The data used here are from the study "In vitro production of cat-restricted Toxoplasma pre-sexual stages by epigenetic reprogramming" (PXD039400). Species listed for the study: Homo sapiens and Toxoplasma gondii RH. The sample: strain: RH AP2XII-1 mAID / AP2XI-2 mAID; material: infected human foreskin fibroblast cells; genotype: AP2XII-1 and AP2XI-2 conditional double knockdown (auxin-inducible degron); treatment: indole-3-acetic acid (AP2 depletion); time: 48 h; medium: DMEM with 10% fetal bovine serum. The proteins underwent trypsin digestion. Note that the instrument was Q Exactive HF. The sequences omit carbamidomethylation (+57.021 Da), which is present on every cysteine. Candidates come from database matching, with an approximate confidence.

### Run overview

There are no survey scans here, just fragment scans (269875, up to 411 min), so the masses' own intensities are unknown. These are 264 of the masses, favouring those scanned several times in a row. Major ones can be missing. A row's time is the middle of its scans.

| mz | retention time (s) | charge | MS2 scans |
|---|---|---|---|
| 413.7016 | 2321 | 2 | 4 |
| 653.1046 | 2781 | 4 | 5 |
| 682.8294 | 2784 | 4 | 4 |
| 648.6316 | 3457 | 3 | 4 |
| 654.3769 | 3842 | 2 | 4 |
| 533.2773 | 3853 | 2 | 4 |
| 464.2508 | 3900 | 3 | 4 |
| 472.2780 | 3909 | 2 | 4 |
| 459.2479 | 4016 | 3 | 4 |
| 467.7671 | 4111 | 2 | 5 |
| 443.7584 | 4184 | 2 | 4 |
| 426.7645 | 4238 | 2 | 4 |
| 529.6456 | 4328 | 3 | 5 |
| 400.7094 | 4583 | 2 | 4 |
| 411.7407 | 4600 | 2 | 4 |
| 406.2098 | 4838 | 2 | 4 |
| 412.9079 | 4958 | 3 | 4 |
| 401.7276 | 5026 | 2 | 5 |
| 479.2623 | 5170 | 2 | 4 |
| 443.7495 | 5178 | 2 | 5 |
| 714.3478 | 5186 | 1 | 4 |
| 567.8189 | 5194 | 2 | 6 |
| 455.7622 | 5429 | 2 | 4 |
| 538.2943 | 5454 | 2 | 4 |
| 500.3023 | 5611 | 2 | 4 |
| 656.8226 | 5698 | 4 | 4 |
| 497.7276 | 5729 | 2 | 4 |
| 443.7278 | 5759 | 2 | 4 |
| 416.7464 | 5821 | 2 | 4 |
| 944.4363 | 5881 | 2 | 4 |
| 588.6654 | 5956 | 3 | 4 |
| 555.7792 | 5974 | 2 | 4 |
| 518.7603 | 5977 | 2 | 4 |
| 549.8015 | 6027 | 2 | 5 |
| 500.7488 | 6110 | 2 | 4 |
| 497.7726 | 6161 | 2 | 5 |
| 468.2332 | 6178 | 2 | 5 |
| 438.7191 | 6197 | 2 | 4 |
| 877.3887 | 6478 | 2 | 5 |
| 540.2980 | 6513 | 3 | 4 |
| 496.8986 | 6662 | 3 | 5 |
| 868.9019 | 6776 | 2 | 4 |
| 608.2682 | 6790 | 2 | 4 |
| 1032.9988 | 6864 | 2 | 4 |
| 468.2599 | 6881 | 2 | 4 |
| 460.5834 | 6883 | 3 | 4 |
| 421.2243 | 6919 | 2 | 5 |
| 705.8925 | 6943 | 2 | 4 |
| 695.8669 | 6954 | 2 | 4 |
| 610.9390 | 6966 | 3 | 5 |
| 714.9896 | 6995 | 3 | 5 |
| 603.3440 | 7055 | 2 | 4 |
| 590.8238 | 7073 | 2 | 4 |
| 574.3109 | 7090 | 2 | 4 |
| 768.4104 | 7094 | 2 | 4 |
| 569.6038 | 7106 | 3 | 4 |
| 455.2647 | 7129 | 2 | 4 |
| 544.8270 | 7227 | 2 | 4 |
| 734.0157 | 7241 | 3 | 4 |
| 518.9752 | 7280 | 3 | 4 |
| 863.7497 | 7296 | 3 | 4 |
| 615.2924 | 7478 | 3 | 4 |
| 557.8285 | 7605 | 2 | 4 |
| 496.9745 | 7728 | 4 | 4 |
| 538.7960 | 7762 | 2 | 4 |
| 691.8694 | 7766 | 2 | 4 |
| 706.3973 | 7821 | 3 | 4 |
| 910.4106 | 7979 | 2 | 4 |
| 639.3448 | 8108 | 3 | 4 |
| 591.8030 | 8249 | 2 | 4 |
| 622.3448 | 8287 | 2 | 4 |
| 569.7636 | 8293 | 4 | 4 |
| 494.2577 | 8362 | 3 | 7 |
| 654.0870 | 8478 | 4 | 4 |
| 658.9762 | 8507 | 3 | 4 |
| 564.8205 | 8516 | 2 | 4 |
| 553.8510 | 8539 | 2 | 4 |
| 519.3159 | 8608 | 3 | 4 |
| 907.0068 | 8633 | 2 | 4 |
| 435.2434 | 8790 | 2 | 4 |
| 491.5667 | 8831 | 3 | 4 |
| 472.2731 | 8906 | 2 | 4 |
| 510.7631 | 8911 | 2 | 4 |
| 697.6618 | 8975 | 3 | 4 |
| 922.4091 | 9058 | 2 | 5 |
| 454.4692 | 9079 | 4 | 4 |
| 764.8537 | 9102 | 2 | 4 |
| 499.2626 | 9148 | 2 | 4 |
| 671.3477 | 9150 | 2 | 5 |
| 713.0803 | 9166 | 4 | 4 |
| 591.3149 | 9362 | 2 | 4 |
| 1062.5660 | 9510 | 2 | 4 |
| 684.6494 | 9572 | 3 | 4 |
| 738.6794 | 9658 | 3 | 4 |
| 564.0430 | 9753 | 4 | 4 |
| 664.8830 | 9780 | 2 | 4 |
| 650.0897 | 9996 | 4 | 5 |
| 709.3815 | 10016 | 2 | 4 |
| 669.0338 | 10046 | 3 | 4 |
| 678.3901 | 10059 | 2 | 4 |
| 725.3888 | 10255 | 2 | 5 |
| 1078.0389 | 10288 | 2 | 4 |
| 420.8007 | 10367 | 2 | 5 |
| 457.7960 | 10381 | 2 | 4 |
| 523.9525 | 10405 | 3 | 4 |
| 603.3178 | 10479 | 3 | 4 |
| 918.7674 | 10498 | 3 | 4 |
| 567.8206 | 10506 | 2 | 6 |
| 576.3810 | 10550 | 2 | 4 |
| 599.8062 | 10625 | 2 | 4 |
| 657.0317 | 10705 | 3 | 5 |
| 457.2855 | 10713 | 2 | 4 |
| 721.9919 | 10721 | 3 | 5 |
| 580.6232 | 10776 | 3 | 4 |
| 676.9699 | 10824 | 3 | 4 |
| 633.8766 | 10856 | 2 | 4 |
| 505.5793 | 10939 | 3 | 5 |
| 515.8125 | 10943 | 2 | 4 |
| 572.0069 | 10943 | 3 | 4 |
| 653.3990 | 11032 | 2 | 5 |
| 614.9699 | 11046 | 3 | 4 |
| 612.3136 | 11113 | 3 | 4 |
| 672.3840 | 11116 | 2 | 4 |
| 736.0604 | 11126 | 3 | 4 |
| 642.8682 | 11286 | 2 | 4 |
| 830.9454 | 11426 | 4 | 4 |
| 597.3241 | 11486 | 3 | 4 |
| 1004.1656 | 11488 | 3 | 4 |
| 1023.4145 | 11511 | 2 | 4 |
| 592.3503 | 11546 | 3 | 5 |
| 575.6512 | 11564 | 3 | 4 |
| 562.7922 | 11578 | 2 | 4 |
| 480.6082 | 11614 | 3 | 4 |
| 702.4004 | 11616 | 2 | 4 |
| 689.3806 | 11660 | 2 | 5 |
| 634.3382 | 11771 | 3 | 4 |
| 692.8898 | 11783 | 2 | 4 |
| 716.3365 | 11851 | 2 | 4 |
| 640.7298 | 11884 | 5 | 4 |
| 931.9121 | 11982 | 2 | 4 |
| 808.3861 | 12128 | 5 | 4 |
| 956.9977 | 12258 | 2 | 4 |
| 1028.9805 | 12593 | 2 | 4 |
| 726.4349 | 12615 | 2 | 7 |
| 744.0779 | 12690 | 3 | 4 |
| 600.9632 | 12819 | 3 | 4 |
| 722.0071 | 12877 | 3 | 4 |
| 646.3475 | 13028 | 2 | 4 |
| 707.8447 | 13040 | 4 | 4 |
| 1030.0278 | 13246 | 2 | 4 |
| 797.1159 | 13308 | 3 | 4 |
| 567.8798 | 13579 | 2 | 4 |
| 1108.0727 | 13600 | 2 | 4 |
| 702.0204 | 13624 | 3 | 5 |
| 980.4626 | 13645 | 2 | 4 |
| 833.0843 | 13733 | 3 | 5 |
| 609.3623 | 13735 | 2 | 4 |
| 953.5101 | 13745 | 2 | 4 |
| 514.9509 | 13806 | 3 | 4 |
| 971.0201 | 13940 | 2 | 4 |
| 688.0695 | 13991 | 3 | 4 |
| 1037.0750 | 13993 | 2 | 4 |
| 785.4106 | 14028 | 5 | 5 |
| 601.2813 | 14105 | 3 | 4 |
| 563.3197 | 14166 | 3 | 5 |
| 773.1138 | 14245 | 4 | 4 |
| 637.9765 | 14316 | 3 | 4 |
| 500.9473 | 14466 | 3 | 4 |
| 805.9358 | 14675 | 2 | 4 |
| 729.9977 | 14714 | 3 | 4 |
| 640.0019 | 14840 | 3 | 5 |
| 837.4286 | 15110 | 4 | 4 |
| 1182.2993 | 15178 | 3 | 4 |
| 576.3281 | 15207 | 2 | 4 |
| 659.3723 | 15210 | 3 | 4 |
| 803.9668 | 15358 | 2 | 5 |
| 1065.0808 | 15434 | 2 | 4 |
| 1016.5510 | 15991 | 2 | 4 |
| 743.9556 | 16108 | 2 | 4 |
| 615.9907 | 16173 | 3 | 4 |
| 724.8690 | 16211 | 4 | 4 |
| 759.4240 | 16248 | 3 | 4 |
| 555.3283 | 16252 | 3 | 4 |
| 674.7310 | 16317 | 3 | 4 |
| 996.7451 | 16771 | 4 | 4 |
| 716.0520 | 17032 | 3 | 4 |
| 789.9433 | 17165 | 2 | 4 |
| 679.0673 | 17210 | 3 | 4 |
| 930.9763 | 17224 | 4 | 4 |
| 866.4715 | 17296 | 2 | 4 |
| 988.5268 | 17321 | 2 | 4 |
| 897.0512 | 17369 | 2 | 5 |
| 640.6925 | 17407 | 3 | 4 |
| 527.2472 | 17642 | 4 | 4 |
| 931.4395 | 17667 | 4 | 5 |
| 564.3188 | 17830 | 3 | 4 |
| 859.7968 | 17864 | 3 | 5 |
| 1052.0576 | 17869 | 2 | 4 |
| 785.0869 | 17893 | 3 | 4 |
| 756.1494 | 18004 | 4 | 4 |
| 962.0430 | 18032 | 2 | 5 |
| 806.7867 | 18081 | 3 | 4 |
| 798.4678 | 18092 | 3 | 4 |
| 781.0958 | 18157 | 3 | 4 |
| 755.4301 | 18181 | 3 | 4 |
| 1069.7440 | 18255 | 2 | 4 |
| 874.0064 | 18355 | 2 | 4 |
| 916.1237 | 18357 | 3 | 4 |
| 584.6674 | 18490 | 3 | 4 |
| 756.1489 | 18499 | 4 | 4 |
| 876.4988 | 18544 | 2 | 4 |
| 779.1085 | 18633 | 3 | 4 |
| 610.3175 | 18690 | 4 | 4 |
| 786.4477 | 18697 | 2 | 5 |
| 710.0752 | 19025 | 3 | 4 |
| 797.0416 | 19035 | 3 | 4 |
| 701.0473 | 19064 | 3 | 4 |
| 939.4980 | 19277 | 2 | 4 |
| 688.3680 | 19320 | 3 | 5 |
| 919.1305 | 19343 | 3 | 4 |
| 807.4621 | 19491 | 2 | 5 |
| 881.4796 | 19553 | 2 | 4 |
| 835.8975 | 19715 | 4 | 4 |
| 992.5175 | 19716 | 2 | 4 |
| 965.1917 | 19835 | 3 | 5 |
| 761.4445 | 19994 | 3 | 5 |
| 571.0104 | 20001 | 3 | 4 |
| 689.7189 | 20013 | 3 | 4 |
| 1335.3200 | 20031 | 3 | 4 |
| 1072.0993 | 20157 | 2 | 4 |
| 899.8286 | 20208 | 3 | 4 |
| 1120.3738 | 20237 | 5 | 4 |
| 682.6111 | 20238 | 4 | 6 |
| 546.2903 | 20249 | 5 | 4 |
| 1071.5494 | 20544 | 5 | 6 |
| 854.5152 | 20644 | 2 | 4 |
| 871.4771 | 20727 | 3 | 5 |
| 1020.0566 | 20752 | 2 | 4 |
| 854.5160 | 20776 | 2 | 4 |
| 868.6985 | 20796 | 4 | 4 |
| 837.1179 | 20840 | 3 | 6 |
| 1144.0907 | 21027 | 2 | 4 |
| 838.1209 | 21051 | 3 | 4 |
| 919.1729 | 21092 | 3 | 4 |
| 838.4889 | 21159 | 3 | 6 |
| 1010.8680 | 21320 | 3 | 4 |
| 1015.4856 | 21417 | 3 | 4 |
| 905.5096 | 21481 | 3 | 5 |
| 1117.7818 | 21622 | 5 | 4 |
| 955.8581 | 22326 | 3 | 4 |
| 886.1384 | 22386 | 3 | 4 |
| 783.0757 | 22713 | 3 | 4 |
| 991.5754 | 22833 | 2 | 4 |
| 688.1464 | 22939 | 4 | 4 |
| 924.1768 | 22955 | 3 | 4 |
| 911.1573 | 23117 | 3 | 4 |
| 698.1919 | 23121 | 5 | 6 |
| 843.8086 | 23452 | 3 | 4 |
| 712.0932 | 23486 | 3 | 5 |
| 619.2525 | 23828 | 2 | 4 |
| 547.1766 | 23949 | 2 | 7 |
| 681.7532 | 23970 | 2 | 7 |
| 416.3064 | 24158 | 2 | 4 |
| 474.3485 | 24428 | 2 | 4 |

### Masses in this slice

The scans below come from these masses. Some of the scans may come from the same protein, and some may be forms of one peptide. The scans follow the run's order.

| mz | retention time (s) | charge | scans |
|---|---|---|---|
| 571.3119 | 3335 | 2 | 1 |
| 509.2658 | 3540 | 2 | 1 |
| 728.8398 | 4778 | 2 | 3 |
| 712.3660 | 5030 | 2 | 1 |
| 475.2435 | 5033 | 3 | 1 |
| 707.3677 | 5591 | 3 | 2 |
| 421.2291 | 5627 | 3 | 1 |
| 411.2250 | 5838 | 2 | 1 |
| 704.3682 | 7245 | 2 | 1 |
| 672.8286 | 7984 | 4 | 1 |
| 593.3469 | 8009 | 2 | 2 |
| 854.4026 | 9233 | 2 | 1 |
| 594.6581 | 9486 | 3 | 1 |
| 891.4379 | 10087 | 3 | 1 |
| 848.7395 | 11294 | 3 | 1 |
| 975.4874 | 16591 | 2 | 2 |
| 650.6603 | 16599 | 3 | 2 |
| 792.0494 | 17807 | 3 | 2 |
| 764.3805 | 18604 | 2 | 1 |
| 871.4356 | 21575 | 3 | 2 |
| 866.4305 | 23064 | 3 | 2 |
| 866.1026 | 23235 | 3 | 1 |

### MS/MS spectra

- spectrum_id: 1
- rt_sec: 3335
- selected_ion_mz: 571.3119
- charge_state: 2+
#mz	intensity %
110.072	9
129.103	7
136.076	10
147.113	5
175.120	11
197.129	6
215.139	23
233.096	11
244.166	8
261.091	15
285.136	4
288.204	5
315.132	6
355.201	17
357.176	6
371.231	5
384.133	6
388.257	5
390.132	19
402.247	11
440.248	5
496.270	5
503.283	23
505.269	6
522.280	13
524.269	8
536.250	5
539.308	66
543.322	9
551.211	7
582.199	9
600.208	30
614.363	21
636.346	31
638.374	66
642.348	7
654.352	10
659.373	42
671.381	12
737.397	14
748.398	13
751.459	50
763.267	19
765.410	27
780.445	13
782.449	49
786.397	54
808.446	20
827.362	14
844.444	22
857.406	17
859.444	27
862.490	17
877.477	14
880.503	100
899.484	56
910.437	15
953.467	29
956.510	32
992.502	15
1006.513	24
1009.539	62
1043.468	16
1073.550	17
Candidate: EIIDQAVEPK - fairly high, 90%
Source protein: DnaJ domain-containing protein (BN1205_073760, B9PKL4, Toxoplasma gondii)
Assignments: {"y1 +K": 147.113, "y2 +P": 244.166, "y5 +AVE": 543.322, "y6 +Q": 671.381, "y7 +D": 786.397, "y8 +I": 899.484, "y1-18": 129.103, "y3-18": 355.201, "y6-17": 654.352, "a2": 215.139}
Further peaks fit a co-eluting peptide: MEELVHNIR, 2+, precursor 570.80. Ions: y1 175.120, b2 261.091, y2 288.204, b3 390.132, y3 402.247, y4 539.308, y5 638.374, y6 751.459, y7 880.503, y8 1009.539

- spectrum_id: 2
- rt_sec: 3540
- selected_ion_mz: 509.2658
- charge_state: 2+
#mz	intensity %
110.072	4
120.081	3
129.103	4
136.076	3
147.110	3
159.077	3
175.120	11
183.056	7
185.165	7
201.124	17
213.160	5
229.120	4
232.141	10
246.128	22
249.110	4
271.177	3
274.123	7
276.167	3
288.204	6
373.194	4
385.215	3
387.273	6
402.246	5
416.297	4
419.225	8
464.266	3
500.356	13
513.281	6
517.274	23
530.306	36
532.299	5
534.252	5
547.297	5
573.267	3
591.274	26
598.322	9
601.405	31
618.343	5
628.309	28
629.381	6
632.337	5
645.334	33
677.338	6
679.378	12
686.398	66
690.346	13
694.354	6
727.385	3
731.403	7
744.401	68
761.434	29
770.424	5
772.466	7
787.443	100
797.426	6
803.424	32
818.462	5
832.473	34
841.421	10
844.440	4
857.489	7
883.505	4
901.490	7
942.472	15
Candidate: CLVQGLDGR - fairly high, 90%
Source protein: DnaJ domain-containing protein (BN1205_073760, B9PKL4, Toxoplasma gondii)
Assignments: {"y1 +R": 175.120, "y2 +G": 232.141, "y5 +GLD": 517.274, "y6 +Q": 645.334, "y7 +V": 744.401, "y8 +L": 857.489, "b2 +CL": 274.123, "b3 +V": 373.194, "y6-17": 628.309, "a2": 246.128}

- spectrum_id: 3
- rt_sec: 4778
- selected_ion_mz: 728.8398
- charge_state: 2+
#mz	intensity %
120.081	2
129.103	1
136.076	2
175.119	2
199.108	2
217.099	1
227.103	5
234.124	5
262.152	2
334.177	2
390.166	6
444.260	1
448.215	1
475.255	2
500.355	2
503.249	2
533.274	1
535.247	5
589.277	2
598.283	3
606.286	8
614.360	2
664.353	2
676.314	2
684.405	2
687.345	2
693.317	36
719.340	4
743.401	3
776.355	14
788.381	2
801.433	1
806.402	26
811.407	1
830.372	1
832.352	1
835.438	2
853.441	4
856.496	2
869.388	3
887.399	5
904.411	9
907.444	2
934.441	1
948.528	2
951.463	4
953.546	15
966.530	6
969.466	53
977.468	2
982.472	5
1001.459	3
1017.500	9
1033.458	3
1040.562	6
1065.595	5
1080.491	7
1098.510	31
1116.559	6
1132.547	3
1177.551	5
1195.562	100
Candidate: NFPEYLSASGESR - high, 99%
Source protein: DnaJ domain-containing protein (BN1205_073760, B9PKL4, Toxoplasma gondii)
Assignments: {"y1 +R": 175.119, "y2 +S": 262.152, "y4 +GE": 448.215, "y5 +S": 535.247, "y6 +A": 606.286, "y7 +S": 693.317, "y8 +L": 806.402, "y9 +Y": 969.466, "y10 +E": 1098.510, "y11 +P": 1195.562, "y11^2": 598.283, "y9-18": 951.463, "y10-18": 1080.491, "y11-18": 1177.551, "y11-18^2": 589.277, "a2": 234.124, "int(PE-28)": 199.108, "int(PE)": 227.103, "int(PEY)": 390.166, "int(PEYL)": 503.249, "F immonium": 120.081, "Y immonium": 136.076}
Further peaks fit a co-eluting peptide: SAEESPLEGLPATR, 2+, precursor 728.87. Ions: y4 444.260, y6 614.360, y7 743.401, y8 856.496, y9 953.546

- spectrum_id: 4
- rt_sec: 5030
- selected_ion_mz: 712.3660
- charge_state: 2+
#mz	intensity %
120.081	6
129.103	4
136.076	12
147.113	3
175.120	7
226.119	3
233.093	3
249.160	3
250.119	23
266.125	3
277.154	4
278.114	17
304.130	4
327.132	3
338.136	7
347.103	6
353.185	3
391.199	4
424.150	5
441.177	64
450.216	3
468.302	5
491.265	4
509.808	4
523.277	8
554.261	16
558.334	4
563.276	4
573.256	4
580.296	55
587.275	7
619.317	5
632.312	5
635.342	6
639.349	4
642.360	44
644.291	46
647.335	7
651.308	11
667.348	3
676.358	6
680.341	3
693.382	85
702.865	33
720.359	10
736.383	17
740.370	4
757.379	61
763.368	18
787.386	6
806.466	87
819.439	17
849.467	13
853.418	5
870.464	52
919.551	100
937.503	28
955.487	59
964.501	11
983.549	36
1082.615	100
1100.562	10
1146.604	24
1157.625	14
Candidate: NYYLILGHM(ox)QR - high, 99%
Source protein: DnaJ domain-containing protein (BN1205_073760, B9PKL4, Toxoplasma gondii)
Assignments: {"y1 +R": 175.120, "y3 +M(ox)Q": 450.216, "y4 +H": 587.275, "y5 +G": 644.291, "y6 +L": 757.379, "y7 +I": 870.464, "y8 +L": 983.549, "y9 +Y": 1146.604, "b2 +NY": 278.114, "b3 +Y": 441.177, "b4 +L": 554.261, "b5 +I": 667.348, "y4-64": 523.277, "y5-64": 580.296, "y6-64": 693.382, "y7-64": 806.466, "y8-64": 919.551, "y9-64": 1082.615, "b3-17": 424.150, "b7-18": 819.439, "a2": 250.119, "a5": 639.349, "Y immonium": 136.076}

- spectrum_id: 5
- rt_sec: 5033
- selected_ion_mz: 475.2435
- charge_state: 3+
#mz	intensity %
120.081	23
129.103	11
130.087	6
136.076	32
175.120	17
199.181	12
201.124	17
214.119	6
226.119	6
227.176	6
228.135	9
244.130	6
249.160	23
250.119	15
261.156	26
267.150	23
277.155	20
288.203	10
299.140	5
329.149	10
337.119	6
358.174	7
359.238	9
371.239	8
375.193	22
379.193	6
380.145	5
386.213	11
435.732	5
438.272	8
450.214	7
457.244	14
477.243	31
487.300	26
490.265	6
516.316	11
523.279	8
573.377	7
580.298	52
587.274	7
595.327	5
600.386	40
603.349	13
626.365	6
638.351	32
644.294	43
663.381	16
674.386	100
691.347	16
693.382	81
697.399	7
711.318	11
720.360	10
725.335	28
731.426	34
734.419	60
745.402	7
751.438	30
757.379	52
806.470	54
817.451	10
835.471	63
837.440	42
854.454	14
Same neutral mass as scan 4, at another charge and at about the same time. Recurring here: scan 4's y1, y3, y4, y5 and y6.
Candidate: NYYLILGHM(ox)QR - high, 99%
Source protein: DnaJ domain-containing protein (BN1205_073760, B9PKL4, Toxoplasma gondii)
Assignments: {"y1 +R": 175.120, "y3 +M(ox)Q": 450.214, "y4 +H": 587.274, "y5 +G": 644.294, "y6 +L": 757.379, "y6^2": 379.193, "y7^2 +I": 435.732, "y3-64": 386.213, "y5-64": 580.298, "y6-64": 693.382, "y7-64": 806.470, "a2": 250.119, "Y immonium": 136.076}
Further peaks fit a co-eluting peptide: ITAFIVER, 2+, precursor 474.78. Ions: y4 516.316, y5 663.381, y6 734.419, y7 835.471

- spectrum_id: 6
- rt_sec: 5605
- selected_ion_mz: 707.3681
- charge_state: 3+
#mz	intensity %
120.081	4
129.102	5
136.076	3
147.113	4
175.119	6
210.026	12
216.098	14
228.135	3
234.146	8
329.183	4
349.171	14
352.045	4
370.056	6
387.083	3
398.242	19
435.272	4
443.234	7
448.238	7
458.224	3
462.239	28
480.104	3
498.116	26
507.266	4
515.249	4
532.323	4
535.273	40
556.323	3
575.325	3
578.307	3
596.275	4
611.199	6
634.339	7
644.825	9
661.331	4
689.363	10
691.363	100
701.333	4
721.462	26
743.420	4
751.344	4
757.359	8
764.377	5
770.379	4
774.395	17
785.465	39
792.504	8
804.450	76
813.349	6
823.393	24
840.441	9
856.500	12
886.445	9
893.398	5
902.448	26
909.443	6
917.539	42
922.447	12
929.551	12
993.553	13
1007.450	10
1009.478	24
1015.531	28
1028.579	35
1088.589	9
Candidate: TNLNEGEAAGAVHAPLLPM(ox)AK - fairly high, 90%
Source protein: DnaJ domain-containing protein (BN1205_073760, B9PKL4, Toxoplasma gondii)
Assignments: {"y1 +K": 147.113, "y4 +PM(ox)A": 462.239, "y5 +L": 575.325, "y7 +PL": 785.465, "y8 +A": 856.500, "y9 +H": 993.553, "b2 +TN": 216.098, "b3 +L": 329.183, "y1-18": 129.102, "y4-64": 398.242, "y7-64": 721.462, "y8-64": 792.504, "b16-18^2": 764.377}

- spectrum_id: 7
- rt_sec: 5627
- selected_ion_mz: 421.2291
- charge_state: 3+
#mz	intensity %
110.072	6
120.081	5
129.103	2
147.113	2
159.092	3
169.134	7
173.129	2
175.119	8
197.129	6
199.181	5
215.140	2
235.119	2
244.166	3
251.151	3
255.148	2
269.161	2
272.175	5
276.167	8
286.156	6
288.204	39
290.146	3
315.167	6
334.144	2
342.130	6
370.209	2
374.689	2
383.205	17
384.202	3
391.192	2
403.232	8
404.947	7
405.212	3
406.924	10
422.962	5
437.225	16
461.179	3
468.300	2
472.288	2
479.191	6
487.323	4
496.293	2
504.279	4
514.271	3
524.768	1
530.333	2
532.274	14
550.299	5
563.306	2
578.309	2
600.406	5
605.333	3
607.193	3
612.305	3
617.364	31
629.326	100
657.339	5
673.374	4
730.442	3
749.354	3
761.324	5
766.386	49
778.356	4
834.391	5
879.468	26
Candidate: PVWIHPEDLR - high, 99%
Source protein: DnaJ domain-containing protein (BN1205_073760, B9PKL4, Toxoplasma gondii)
Assignments: {"y1 +R": 175.119, "y2 +L": 288.204, "y3 +D": 403.232, "y4 +E": 532.274, "y5 +P": 629.326, "y5^2": 315.167, "y6 +H": 766.386, "y7 +I": 879.468, "b2 +PV": 197.129, "b3 +W": 383.205, "b4 +I": 496.293, "y5-17": 612.305, "y6-17": 749.354, "y6-18^2": 374.689, "y8-17^2": 524.768, "a2": 169.134, "a4": 468.300, "int(HP)": 235.119, "int(IH)": 251.151, "int(VW)": 286.156, "int(PED)": 342.130, "int(HPED)": 479.191, "H immonium": 110.072, "W immonium": 159.092}

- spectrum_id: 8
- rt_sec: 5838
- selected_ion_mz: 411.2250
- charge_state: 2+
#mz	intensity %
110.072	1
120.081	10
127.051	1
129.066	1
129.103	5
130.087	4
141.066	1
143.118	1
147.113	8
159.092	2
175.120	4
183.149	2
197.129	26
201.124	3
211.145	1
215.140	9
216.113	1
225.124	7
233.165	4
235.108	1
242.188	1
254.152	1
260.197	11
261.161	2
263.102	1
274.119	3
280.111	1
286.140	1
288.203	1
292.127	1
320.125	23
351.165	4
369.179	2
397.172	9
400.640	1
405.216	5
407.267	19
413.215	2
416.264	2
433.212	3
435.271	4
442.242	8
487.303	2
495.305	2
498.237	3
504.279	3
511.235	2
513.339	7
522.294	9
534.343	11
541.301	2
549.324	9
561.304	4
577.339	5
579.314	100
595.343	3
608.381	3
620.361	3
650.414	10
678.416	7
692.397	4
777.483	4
Candidate: ELGDFLK - high, 99%
Source protein: DnaJ domain-containing protein (BN1205_073760, B9PKL4, Toxoplasma gondii)
Assignments: {"y1 +K": 147.113, "y2 +L": 260.197, "y3 +F": 407.267, "y4 +D": 522.294, "y5 +G": 579.314, "y6 +L": 692.397, "y1-18": 129.103, "y1-17": 130.087, "y2-18": 242.188, "y4-18": 504.279, "y5-18": 561.304, "b2-18": 225.124, "b4-18": 397.172, "a2": 215.140, "int(FL-28)": 233.165, "int(DF-28)": 235.108, "int(FL)": 261.161, "int(DF)": 263.102, "int(LGD)": 286.140, "int(GDF)": 320.125, "int(LGDF)": 433.212, "F immonium": 120.081}

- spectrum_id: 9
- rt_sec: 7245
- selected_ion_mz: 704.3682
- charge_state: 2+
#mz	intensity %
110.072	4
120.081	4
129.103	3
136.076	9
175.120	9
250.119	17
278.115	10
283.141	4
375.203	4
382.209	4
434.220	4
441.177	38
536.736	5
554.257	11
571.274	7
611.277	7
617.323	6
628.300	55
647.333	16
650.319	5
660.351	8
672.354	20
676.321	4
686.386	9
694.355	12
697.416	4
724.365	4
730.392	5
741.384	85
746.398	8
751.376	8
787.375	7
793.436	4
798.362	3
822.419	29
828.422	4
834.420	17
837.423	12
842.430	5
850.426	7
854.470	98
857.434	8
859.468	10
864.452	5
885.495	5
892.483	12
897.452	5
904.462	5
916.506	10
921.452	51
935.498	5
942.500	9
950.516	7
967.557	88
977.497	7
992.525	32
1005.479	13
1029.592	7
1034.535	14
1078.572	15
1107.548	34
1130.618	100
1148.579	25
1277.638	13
Against scan 5, this peptide measures about 15.99 Da lighter. The peaks in common include that scan's y1. Shifted by that mass: that scan's y3 to 434.220, y4 to 571.274, y5 to 628.300, y6 to 741.384.
Candidate: NYYLILGHMQR - high, 99%
Source protein: DnaJ domain-containing protein (BN1205_073760, B9PKL4, Toxoplasma gondii)
Assignments: {"y1 +R": 175.120, "y3 +MQ": 434.220, "y4 +H": 571.274, "y5 +G": 628.300, "y6 +L": 741.384, "y7 +I": 854.470, "y8 +L": 967.557, "y9 +Y": 1130.618, "b2 +NY": 278.115, "b3 +Y": 441.177, "b4 +L": 554.257, "y5-17": 611.277, "y6-17": 724.365, "b5-17": 650.319, "a2": 250.119, "H immonium": 110.072, "Y immonium": 136.076}

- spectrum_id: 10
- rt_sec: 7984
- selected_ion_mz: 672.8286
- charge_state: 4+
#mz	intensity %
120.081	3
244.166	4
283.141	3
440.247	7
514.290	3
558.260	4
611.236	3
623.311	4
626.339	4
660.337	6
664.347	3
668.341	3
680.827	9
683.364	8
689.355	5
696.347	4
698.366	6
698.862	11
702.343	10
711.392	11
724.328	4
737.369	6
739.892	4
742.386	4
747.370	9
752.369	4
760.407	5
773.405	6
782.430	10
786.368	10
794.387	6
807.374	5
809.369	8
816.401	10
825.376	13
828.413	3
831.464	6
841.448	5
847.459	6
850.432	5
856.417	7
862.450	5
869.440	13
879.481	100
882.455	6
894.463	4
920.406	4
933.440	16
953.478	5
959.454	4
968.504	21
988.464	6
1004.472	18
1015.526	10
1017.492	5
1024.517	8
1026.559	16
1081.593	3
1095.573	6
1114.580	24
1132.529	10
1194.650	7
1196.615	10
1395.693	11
Candidate: KGLVDM(ox)SPDQQLDIQAFCHQVSR - high, 99%
Source protein: DnaJ domain-containing protein (BN1205_073760, B9PKL4, Toxoplasma gondii)
Assignments: {"y5": 626.339, "y6 +C": 786.368, "y7 +F": 933.440, "y8 +A": 1004.472, "y9 +Q": 1132.529, "y10^2 +I": 623.311, "y11^2 +D": 680.827, "y12^2 +L": 737.369, "b6": 660.337, "b7 +S": 747.370, "b9 +PD": 959.454, "y9-17^2": 558.260, "y14-18^2": 856.417, "b16-18^2": 869.440, "F immonium": 120.081}

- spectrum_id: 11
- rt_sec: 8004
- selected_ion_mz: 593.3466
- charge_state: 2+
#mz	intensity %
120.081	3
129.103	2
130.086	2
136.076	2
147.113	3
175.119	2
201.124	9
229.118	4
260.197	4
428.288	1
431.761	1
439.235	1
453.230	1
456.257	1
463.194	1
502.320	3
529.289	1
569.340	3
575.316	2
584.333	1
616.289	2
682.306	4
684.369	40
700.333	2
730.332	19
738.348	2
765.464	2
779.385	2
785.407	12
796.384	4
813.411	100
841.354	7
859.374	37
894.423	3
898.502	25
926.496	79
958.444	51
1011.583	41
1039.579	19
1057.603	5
Candidate: LRDALDELLK - high, 99%
Source protein: DnaJ domain-containing protein (BN1205_073760, B9PKL4, Toxoplasma gondii)
Assignments: {"y1 +K": 147.113, "y2 +L": 260.197, "y4 +EL": 502.320, "b4": 456.257, "b5 +L": 569.340, "b6 +D": 684.369, "b7 +E": 813.411, "b8 +L": 926.496, "b9 +L": 1039.579, "y1-18": 129.103, "y1-17": 130.086, "b4-17": 439.235, "b7-17": 796.384, "a8": 898.502, "a9": 1011.583, "int(LD-28)": 201.124, "int(LD)": 229.118}

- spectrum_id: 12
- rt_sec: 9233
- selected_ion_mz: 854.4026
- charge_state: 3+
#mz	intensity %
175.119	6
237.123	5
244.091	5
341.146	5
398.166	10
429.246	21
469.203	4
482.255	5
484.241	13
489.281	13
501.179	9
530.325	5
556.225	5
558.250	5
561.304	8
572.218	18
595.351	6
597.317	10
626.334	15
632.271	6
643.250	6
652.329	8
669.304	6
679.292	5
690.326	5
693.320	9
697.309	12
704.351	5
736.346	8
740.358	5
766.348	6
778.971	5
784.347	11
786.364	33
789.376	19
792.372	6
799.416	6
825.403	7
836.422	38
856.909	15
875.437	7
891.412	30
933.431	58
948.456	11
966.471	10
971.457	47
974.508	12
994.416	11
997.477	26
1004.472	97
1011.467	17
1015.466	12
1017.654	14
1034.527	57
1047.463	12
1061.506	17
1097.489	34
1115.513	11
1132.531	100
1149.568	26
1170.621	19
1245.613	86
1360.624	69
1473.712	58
Candidate: GLVDM(ox)SPDQQLDIQAFCHQVSR via the M+1 peak - fairly high, 95%
Source protein: DnaJ domain-containing protein (BN1205_073760, B9PKL4, Toxoplasma gondii)
Assignments: {"y1 +R": 175.119, "y4 +QVS": 489.281, "y5 +H": 626.334, "y6 +C": 786.364, "y7 +F": 933.431, "y8 +A": 1004.472, "y9 +Q": 1132.531, "y10 +I": 1245.613, "y11 +D": 1360.624, "y12 +L": 1473.712, "y16^2": 971.457, "y9-17": 1115.513, "y9-17^2": 558.250, "y14-17^2": 856.909, "b7-64": 652.329, "int(DQ)": 244.091, "int(PDQ)": 341.146, "int(PDQQ)": 469.203, "int(PDQQLD)": 697.309}

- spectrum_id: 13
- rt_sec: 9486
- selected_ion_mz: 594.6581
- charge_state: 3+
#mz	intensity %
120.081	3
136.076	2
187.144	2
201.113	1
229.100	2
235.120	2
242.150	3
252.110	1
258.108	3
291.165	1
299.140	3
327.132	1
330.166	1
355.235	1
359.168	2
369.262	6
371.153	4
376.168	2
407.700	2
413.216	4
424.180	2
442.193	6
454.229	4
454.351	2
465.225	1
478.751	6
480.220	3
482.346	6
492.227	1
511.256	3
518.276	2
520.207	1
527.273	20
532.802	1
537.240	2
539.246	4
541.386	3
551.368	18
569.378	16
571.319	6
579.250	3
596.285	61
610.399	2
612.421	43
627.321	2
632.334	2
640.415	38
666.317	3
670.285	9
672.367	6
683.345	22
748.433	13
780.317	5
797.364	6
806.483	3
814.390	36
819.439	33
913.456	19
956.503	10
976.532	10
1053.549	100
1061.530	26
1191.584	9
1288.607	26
Candidate: SSTLLQVPHFTPEAVR - fairly high, 90%
Source protein: DnaJ domain-containing protein (BN1205_073760, B9PKL4, Toxoplasma gondii)
Assignments: {"y5": 571.319, "y6 +T": 672.367, "y7 +F": 819.439, "y8 +H": 956.503, "y8^2": 478.751, "y9 +P": 1053.549, "y9^2": 527.273, "y9-18^2": 518.276, "y11-17^2": 632.334, "b3-18": 258.108, "int(LLQ)": 355.235, "F immonium": 120.081}

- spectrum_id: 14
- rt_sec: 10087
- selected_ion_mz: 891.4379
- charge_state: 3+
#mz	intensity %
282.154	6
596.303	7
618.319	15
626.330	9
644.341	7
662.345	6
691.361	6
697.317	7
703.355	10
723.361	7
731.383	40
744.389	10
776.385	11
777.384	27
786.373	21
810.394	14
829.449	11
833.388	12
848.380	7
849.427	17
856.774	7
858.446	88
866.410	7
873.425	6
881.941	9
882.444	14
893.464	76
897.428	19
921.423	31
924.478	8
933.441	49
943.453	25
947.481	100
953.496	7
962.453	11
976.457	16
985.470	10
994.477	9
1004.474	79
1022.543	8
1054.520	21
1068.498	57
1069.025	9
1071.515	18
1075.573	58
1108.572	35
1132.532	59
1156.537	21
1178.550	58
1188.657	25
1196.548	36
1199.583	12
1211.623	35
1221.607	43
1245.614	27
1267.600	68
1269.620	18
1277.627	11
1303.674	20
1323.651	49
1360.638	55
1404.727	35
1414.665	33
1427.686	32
Against scan 10, the neutral mass is about 15.99 Da lighter. Recurring here: that scan's y5, y6, y7, y8 and y9. Moved by the same mass: that scan's b6 to 644.341, b7 to 731.383, b9 to 943.453.
Candidate: KGLVDMSPDQQLDIQAFCHQVSR - high, 99%
Source protein: DnaJ domain-containing protein (BN1205_073760, B9PKL4, Toxoplasma gondii)
Assignments: {"y5": 626.330, "y6 +C": 786.373, "y7 +F": 933.441, "y8 +A": 1004.474, "y9 +Q": 1132.532, "y10 +I": 1245.614, "y11 +D": 1360.638, "b6": 644.341, "b7 +S": 731.383, "b9 +PD": 943.453, "b10 +Q": 1071.515, "b11 +Q": 1199.583, "b13 +LD": 1427.686, "b20^2": 1156.537, "y16-18^2": 962.453, "y20-18^2": 1178.550, "int(PDQQLD)": 697.317}
Further peaks fit a co-eluting peptide: DLM(ox)TDLKSEISGDLAR, 2+, precursor 890.45. Ions: y6 618.319, y9 947.481, y10 1075.573, y11 1188.657, y13 1404.727

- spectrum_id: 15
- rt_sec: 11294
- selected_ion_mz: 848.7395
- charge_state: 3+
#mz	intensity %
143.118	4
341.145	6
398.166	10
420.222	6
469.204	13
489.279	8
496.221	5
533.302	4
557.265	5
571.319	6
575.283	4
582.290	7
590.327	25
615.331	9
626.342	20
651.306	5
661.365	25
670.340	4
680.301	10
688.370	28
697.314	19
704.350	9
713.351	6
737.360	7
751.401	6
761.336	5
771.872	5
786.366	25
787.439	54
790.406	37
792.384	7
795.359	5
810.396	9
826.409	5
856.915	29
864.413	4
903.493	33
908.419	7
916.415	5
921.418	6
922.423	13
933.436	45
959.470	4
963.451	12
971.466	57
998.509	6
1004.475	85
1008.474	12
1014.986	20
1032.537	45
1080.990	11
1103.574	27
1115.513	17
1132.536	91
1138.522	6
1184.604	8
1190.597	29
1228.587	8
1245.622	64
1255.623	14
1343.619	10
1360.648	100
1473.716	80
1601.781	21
Compared with scan 14, the neutral mass is about 128.10 Da lighter. The peaks in common include scan 14's y5, y6, y7, y8, y9, y10 and y11.
Candidate: GLVDMSPDQQLDIQAFCHQVSR - high, 99%
Source protein: DnaJ domain-containing protein (BN1205_073760, B9PKL4, Toxoplasma gondii)
Assignments: {"y4": 489.279, "y5 +H": 626.342, "y6 +C": 786.366, "y7 +F": 933.436, "y8 +A": 1004.475, "y9 +Q": 1132.536, "y10 +I": 1245.622, "y11 +D": 1360.648, "y12 +L": 1473.716, "y12^2": 737.360, "y13 +Q": 1601.781, "y16^2 +PDQ": 971.466, "y17^2 +S": 1014.986, "y7-17": 916.415, "y9-17": 1115.513, "y10-17": 1228.587, "y11-17": 1343.619, "y13-18^2": 792.384, "y14-17^2": 856.915, "a2": 143.118, "int(PDQ)": 341.145, "int(PDQQ)": 469.204, "int(PDQQL)": 582.290, "int(PDQQLD)": 697.314}
Further peaks fit a co-eluting peptide: VPYSQIVPNADATSAELEAGISSAR, 3+, precursor 849.43. Ions: y4 420.222, y5 533.302, b5 575.283, y6 590.327, y7 661.365, b6 688.370, b7 787.439, y8 790.406, y9 903.493, y10 1032.537, y11 1103.574, b11 1184.604, y12 1190.597

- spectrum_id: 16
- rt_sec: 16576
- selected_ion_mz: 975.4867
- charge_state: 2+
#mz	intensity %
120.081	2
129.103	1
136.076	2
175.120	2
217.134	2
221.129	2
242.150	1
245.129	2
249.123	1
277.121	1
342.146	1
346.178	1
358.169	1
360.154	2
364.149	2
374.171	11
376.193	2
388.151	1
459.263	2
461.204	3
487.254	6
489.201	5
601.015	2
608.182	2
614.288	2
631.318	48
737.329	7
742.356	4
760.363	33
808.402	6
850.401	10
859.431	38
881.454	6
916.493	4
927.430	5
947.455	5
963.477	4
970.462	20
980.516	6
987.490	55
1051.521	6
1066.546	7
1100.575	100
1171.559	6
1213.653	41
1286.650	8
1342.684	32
Candidate: TFDPFEILQVEPSASNR - high, 99%
Source protein: DnaJ domain-containing protein (BN1205_073760, B9PKL4, Toxoplasma gondii)
Assignments: {"y1 +R": 175.120, "y3 +SN": 376.193, "y6 +PSA": 631.318, "y7 +E": 760.363, "y8 +V": 859.431, "y9 +Q": 987.490, "y10 +L": 1100.575, "y11 +I": 1213.653, "y12 +E": 1342.684, "b2 +TF": 249.123, "b3 +D": 364.149, "b4 +P": 461.204, "b7 +FEI": 850.401, "b8 +L": 963.477, "y6-17": 614.288, "y7-18": 742.356, "y9-17": 970.462, "a2": 221.129, "int(PF-28)": 217.134, "int(LQ)": 242.150, "int(PF)": 245.129, "int(FE)": 277.121, "int(FDP)": 360.154, "int(PFE)": 374.171, "int(PFEI)": 487.254, "int(DPFE)": 489.201, "F immonium": 120.081}

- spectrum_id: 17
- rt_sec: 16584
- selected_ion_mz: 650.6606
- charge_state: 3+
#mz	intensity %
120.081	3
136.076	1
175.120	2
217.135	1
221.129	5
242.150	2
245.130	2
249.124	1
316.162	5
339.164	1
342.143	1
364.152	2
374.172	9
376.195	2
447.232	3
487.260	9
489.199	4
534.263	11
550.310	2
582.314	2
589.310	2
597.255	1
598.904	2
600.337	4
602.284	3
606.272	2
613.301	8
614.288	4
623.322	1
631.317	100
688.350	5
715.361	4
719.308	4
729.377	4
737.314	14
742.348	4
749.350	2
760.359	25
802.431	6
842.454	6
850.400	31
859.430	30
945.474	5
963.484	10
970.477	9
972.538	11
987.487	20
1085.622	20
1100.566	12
Same neutral mass as scan 16, at another charge and at about the same time. Shared peaks include scan 16's b8, y1, y3, y6, y7, y8, y9 and y10.
Candidate: TFDPFEILQVEPSASNR - high, 99%
Source protein: DnaJ domain-containing protein (BN1205_073760, B9PKL4, Toxoplasma gondii)
Assignments: {"y1 +R": 175.120, "y3 +SN": 376.195, "y4 +A": 447.232, "y5 +S": 534.263, "y6 +P": 631.317, "y6^2": 316.162, "y7 +E": 760.359, "y8 +V": 859.430, "y9 +Q": 987.487, "y10 +L": 1100.566, "b2 +TF": 249.124, "b3 +D": 364.152, "b6 +PFE": 737.314, "b7 +I": 850.400, "b8 +L": 963.484, "y6-18": 613.301, "y6-17": 614.288, "y7-18": 742.348, "b6-18": 719.308, "b8-18": 945.474, "a2": 221.129, "int(PF-28)": 217.135, "int(LQ)": 242.150, "int(PF)": 245.130, "int(PFE)": 374.172, "int(PFEI)": 487.260, "int(DPFE)": 489.199, "int(PFEIL)": 600.337, "F immonium": 120.081}

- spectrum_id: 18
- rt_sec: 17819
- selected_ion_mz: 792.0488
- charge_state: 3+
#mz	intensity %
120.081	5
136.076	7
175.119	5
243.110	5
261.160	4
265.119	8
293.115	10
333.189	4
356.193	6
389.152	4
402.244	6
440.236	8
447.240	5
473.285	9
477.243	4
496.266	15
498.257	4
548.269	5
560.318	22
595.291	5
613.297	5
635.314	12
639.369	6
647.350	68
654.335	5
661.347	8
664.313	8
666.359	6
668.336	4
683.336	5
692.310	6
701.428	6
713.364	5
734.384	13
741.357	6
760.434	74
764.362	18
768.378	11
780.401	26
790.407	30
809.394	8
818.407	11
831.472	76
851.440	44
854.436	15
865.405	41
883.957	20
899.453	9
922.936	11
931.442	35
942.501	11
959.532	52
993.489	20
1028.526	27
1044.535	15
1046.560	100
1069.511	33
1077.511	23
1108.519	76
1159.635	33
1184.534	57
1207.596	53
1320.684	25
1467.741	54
Candidate: YEEWWIFLVDKTESASTGGR - high, 99%
Source protein: DnaJ domain-containing protein (BN1205_073760, B9PKL4, Toxoplasma gondii)
Assignments: {"y1 +R": 175.119, "y5": 477.243, "y6 +A": 548.269, "y7 +S": 635.314, "y8 +E": 764.362, "y9 +T": 865.405, "y10 +K": 993.489, "y11 +D": 1108.519, "y12 +V": 1207.596, "y13 +L": 1320.684, "y14 +F": 1467.741, "y14^2": 734.384, "y16^2 +WI": 883.957, "b2 +YE": 293.115, "y12-18^2": 595.291, "a2": 265.119, "int(WIF)": 447.240, "F immonium": 120.081, "Y immonium": 136.076}

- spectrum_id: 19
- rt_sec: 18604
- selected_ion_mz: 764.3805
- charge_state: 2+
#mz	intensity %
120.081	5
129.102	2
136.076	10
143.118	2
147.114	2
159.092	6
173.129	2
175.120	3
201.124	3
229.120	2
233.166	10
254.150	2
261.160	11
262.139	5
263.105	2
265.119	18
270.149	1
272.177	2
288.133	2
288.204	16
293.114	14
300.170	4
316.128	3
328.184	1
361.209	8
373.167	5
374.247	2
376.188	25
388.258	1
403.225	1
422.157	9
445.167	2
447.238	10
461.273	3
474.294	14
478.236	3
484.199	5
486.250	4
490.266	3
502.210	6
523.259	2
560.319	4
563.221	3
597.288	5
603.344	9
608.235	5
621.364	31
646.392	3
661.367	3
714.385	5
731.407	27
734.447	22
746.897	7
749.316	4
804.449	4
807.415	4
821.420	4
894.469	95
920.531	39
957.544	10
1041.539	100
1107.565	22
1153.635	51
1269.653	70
Compared with scan 18, the neutral mass is about 846.38 Da lighter. Recurring here: scan 18's b2. Moved by the same mass: scan 18's y10 to 147.114 (y1 here), y11 to 262.139 (y2 here), y12 to 361.209 (y3 here), y13 to 474.294 (y4 here), y14 to 621.364 (y5 here).
Candidate: YEEWWIFLVDK - high, 99%
Source protein: DnaJ domain-containing protein (BN1205_073760, B9PKL4, Toxoplasma gondii)
Assignments: {"y1 +K": 147.114, "y2 +D": 262.139, "y3 +V": 361.209, "y4 +L": 474.294, "y5 +F": 621.364, "y6 +I": 734.447, "y7 +W": 920.531, "b2 +YE": 293.114, "b3 +E": 422.157, "b4 +W": 608.235, "y1-18": 129.102, "a2": 265.119, "int(IFL)": 374.247, "int(WIF)": 447.238, "int(EWW-18)": 484.199, "int(WWI)": 486.250, "int(EWW)": 502.210, "F immonium": 120.081, "Y immonium": 136.076, "W immonium": 159.092}

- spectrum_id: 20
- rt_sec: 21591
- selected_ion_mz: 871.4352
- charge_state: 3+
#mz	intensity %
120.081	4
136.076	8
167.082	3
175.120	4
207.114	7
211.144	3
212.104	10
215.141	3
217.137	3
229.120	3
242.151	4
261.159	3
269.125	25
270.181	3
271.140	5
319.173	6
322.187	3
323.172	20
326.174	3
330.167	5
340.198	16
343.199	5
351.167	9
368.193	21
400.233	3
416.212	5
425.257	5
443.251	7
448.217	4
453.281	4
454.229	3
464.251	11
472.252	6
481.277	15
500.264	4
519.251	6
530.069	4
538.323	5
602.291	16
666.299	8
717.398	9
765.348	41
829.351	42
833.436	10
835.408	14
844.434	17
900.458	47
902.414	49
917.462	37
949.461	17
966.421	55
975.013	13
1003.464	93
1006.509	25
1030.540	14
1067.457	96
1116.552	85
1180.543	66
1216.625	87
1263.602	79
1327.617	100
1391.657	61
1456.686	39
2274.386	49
Candidate: YAPNGVLVETLQFLTHYM(ox)AEGSR - high, 99%
Source protein: DnaJ domain-containing protein (BN1205_073760, B9PKL4, Toxoplasma gondii)
Assignments: {"y1 +R": 175.120, "y3 +GS": 319.173, "y4 +E": 448.217, "y5 +A": 519.251, "y6 +M(ox)": 666.299, "y7 +Y": 829.351, "y8 +H": 966.421, "y9 +T": 1067.457, "y10 +L": 1180.543, "y11 +F": 1327.617, "y14^2 +TLQ": 835.408, "y16^2 +VE": 949.461, "b6": 602.291, "y8-64": 902.414, "y9-64": 1003.464, "y10-64": 1116.552, "y16-64^2": 917.462, "a2": 207.114, "int(PNG)": 269.125, "int(GVL)": 270.181, "int(NGV)": 271.140, "int(VET)": 330.167, "int(TLQ)": 343.199, "int(PNGV)": 368.193, "int(LVET)": 443.251, "int(PNGVL)": 481.277, "F immonium": 120.081, "Y immonium": 136.076}

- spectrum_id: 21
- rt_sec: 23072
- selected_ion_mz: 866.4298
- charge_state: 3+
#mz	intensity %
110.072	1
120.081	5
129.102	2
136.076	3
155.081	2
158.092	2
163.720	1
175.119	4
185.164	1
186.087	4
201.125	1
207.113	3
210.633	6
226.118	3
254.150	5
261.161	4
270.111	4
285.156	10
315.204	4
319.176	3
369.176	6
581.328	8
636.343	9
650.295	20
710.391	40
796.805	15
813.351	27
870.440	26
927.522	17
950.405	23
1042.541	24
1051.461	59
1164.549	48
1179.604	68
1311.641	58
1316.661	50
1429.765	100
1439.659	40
Candidate: YAPN(deam)GVLVETLQFLTHYMAEGSR - fairly high, 85%
Source protein: DnaJ domain-containing protein (BN1205_073760, B9PKL4, Toxoplasma gondii)
Assignments: {"y1 +R": 175.119, "y3 +GS": 319.176, "y6 +MAE": 650.295, "y7 +Y": 813.351, "y8 +H": 950.405, "y9 +T": 1051.461, "y10 +L": 1164.549, "y11 +F": 1311.641, "y12 +Q": 1439.659, "y1-17": 158.092, "a2": 207.113, "int(FL)": 261.161, "int(PN(deam)G)": 270.111, "int(PN(deam)GV)": 369.176, "int(PN(deam)GVLV)": 581.328, "H immonium": 110.072, "F immonium": 120.081, "Y immonium": 136.076}

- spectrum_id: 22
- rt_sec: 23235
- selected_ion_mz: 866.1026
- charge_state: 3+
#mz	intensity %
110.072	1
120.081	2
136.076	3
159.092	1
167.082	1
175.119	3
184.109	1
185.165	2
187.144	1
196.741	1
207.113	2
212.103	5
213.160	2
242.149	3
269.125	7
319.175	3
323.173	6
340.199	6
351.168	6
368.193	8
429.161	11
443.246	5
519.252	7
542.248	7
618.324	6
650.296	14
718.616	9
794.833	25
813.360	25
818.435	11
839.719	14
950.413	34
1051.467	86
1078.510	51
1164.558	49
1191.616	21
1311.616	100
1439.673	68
Against scan 21, the neutral mass is about 0.98 Da lighter. Recurring here: that scan's y3, y6, y7, y8, y9, y10, y11 and y12.
Candidate: YAPNGVLVETLQFLTHYMAEGSR - fairly high, 90%
Source protein: DnaJ domain-containing protein (BN1205_073760, B9PKL4, Toxoplasma gondii)
Assignments: {"y1 +R": 175.119, "y3 +GS": 319.175, "y5 +AE": 519.252, "y6 +M": 650.296, "y7 +Y": 813.360, "y8 +H": 950.413, "y9 +T": 1051.467, "y10 +L": 1164.558, "y11 +F": 1311.616, "y12 +Q": 1439.673, "a2": 207.113, "int(PN-28)": 184.109, "int(VL-28)": 185.165, "int(PN)": 212.103, "int(VL)": 213.160, "int(LQ)": 242.149, "int(PNG)": 269.125, "int(PNGV)": 368.193, "H immonium": 110.072, "F immonium": 120.081, "Y immonium": 136.076}

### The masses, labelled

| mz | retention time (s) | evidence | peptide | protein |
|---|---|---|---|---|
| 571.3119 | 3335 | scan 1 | EIIDQAVEPK | DnaJ domain-containing protein (B9PKL4) |
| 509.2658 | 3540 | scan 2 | CLVQGLDGR | DnaJ domain-containing protein (B9PKL4) |
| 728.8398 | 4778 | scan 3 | NFPEYLSASGESR | DnaJ domain-containing protein (B9PKL4) |
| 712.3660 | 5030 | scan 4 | NYYLILGHM(ox)QR | DnaJ domain-containing protein (B9PKL4) |
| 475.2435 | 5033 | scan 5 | NYYLILGHM(ox)QR | DnaJ domain-containing protein (B9PKL4) |
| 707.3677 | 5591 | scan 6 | TNLNEGEAAGAVHAPLLPM(ox)AK | DnaJ domain-containing protein (B9PKL4) |
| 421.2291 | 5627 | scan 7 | PVWIHPEDLR | DnaJ domain-containing protein (B9PKL4) |
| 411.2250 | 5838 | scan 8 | ELGDFLK | DnaJ domain-containing protein (B9PKL4) |
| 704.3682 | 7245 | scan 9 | NYYLILGHMQR | DnaJ domain-containing protein (B9PKL4) |
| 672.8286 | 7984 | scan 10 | KGLVDM(ox)SPDQQLDIQAFCHQVSR | DnaJ domain-containing protein (B9PKL4) |
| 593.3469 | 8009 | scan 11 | LRDALDELLK | DnaJ domain-containing protein (B9PKL4) |
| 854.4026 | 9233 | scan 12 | GLVDM(ox)SPDQQLDIQAFCHQVSR via the M+1 peak | DnaJ domain-containing protein (B9PKL4) |
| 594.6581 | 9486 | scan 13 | SSTLLQVPHFTPEAVR | DnaJ domain-containing protein (B9PKL4) |
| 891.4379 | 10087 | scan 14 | KGLVDMSPDQQLDIQAFCHQVSR | DnaJ domain-containing protein (B9PKL4) |
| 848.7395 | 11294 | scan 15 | GLVDMSPDQQLDIQAFCHQVSR | DnaJ domain-containing protein (B9PKL4) |
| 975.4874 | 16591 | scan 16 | TFDPFEILQVEPSASNR | DnaJ domain-containing protein (B9PKL4) |
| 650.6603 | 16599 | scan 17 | TFDPFEILQVEPSASNR | DnaJ domain-containing protein (B9PKL4) |
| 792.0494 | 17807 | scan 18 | YEEWWIFLVDKTESASTGGR | DnaJ domain-containing protein (B9PKL4) |
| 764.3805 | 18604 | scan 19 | YEEWWIFLVDK | DnaJ domain-containing protein (B9PKL4) |
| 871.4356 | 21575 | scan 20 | YAPNGVLVETLQFLTHYM(ox)AEGSR | DnaJ domain-containing protein (B9PKL4) |
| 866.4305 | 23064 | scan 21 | YAPN(deam)GVLVETLQFLTHYMAEGSR | DnaJ domain-containing protein (B9PKL4) |
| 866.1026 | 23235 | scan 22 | YAPNGVLVETLQFLTHYMAEGSR | DnaJ domain-containing protein (B9PKL4) |

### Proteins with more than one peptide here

- Scans 1, 2, 3, 4, 5, 6, 7, 8, 9, 10, 11, 12, 13, 14, 15, 16, 17, 18, 19, 20, 21 and 22: 15 peptides of DnaJ domain-containing protein (BN1205_073760, B9PKL4, Toxoplasma gondii). These scans cover residues 128-144, 248-270, 273-285, 299-308, 320-330, 339-348, 379-403, 414-420, 427-449, 479-519 and 580-589 of its 675 residues.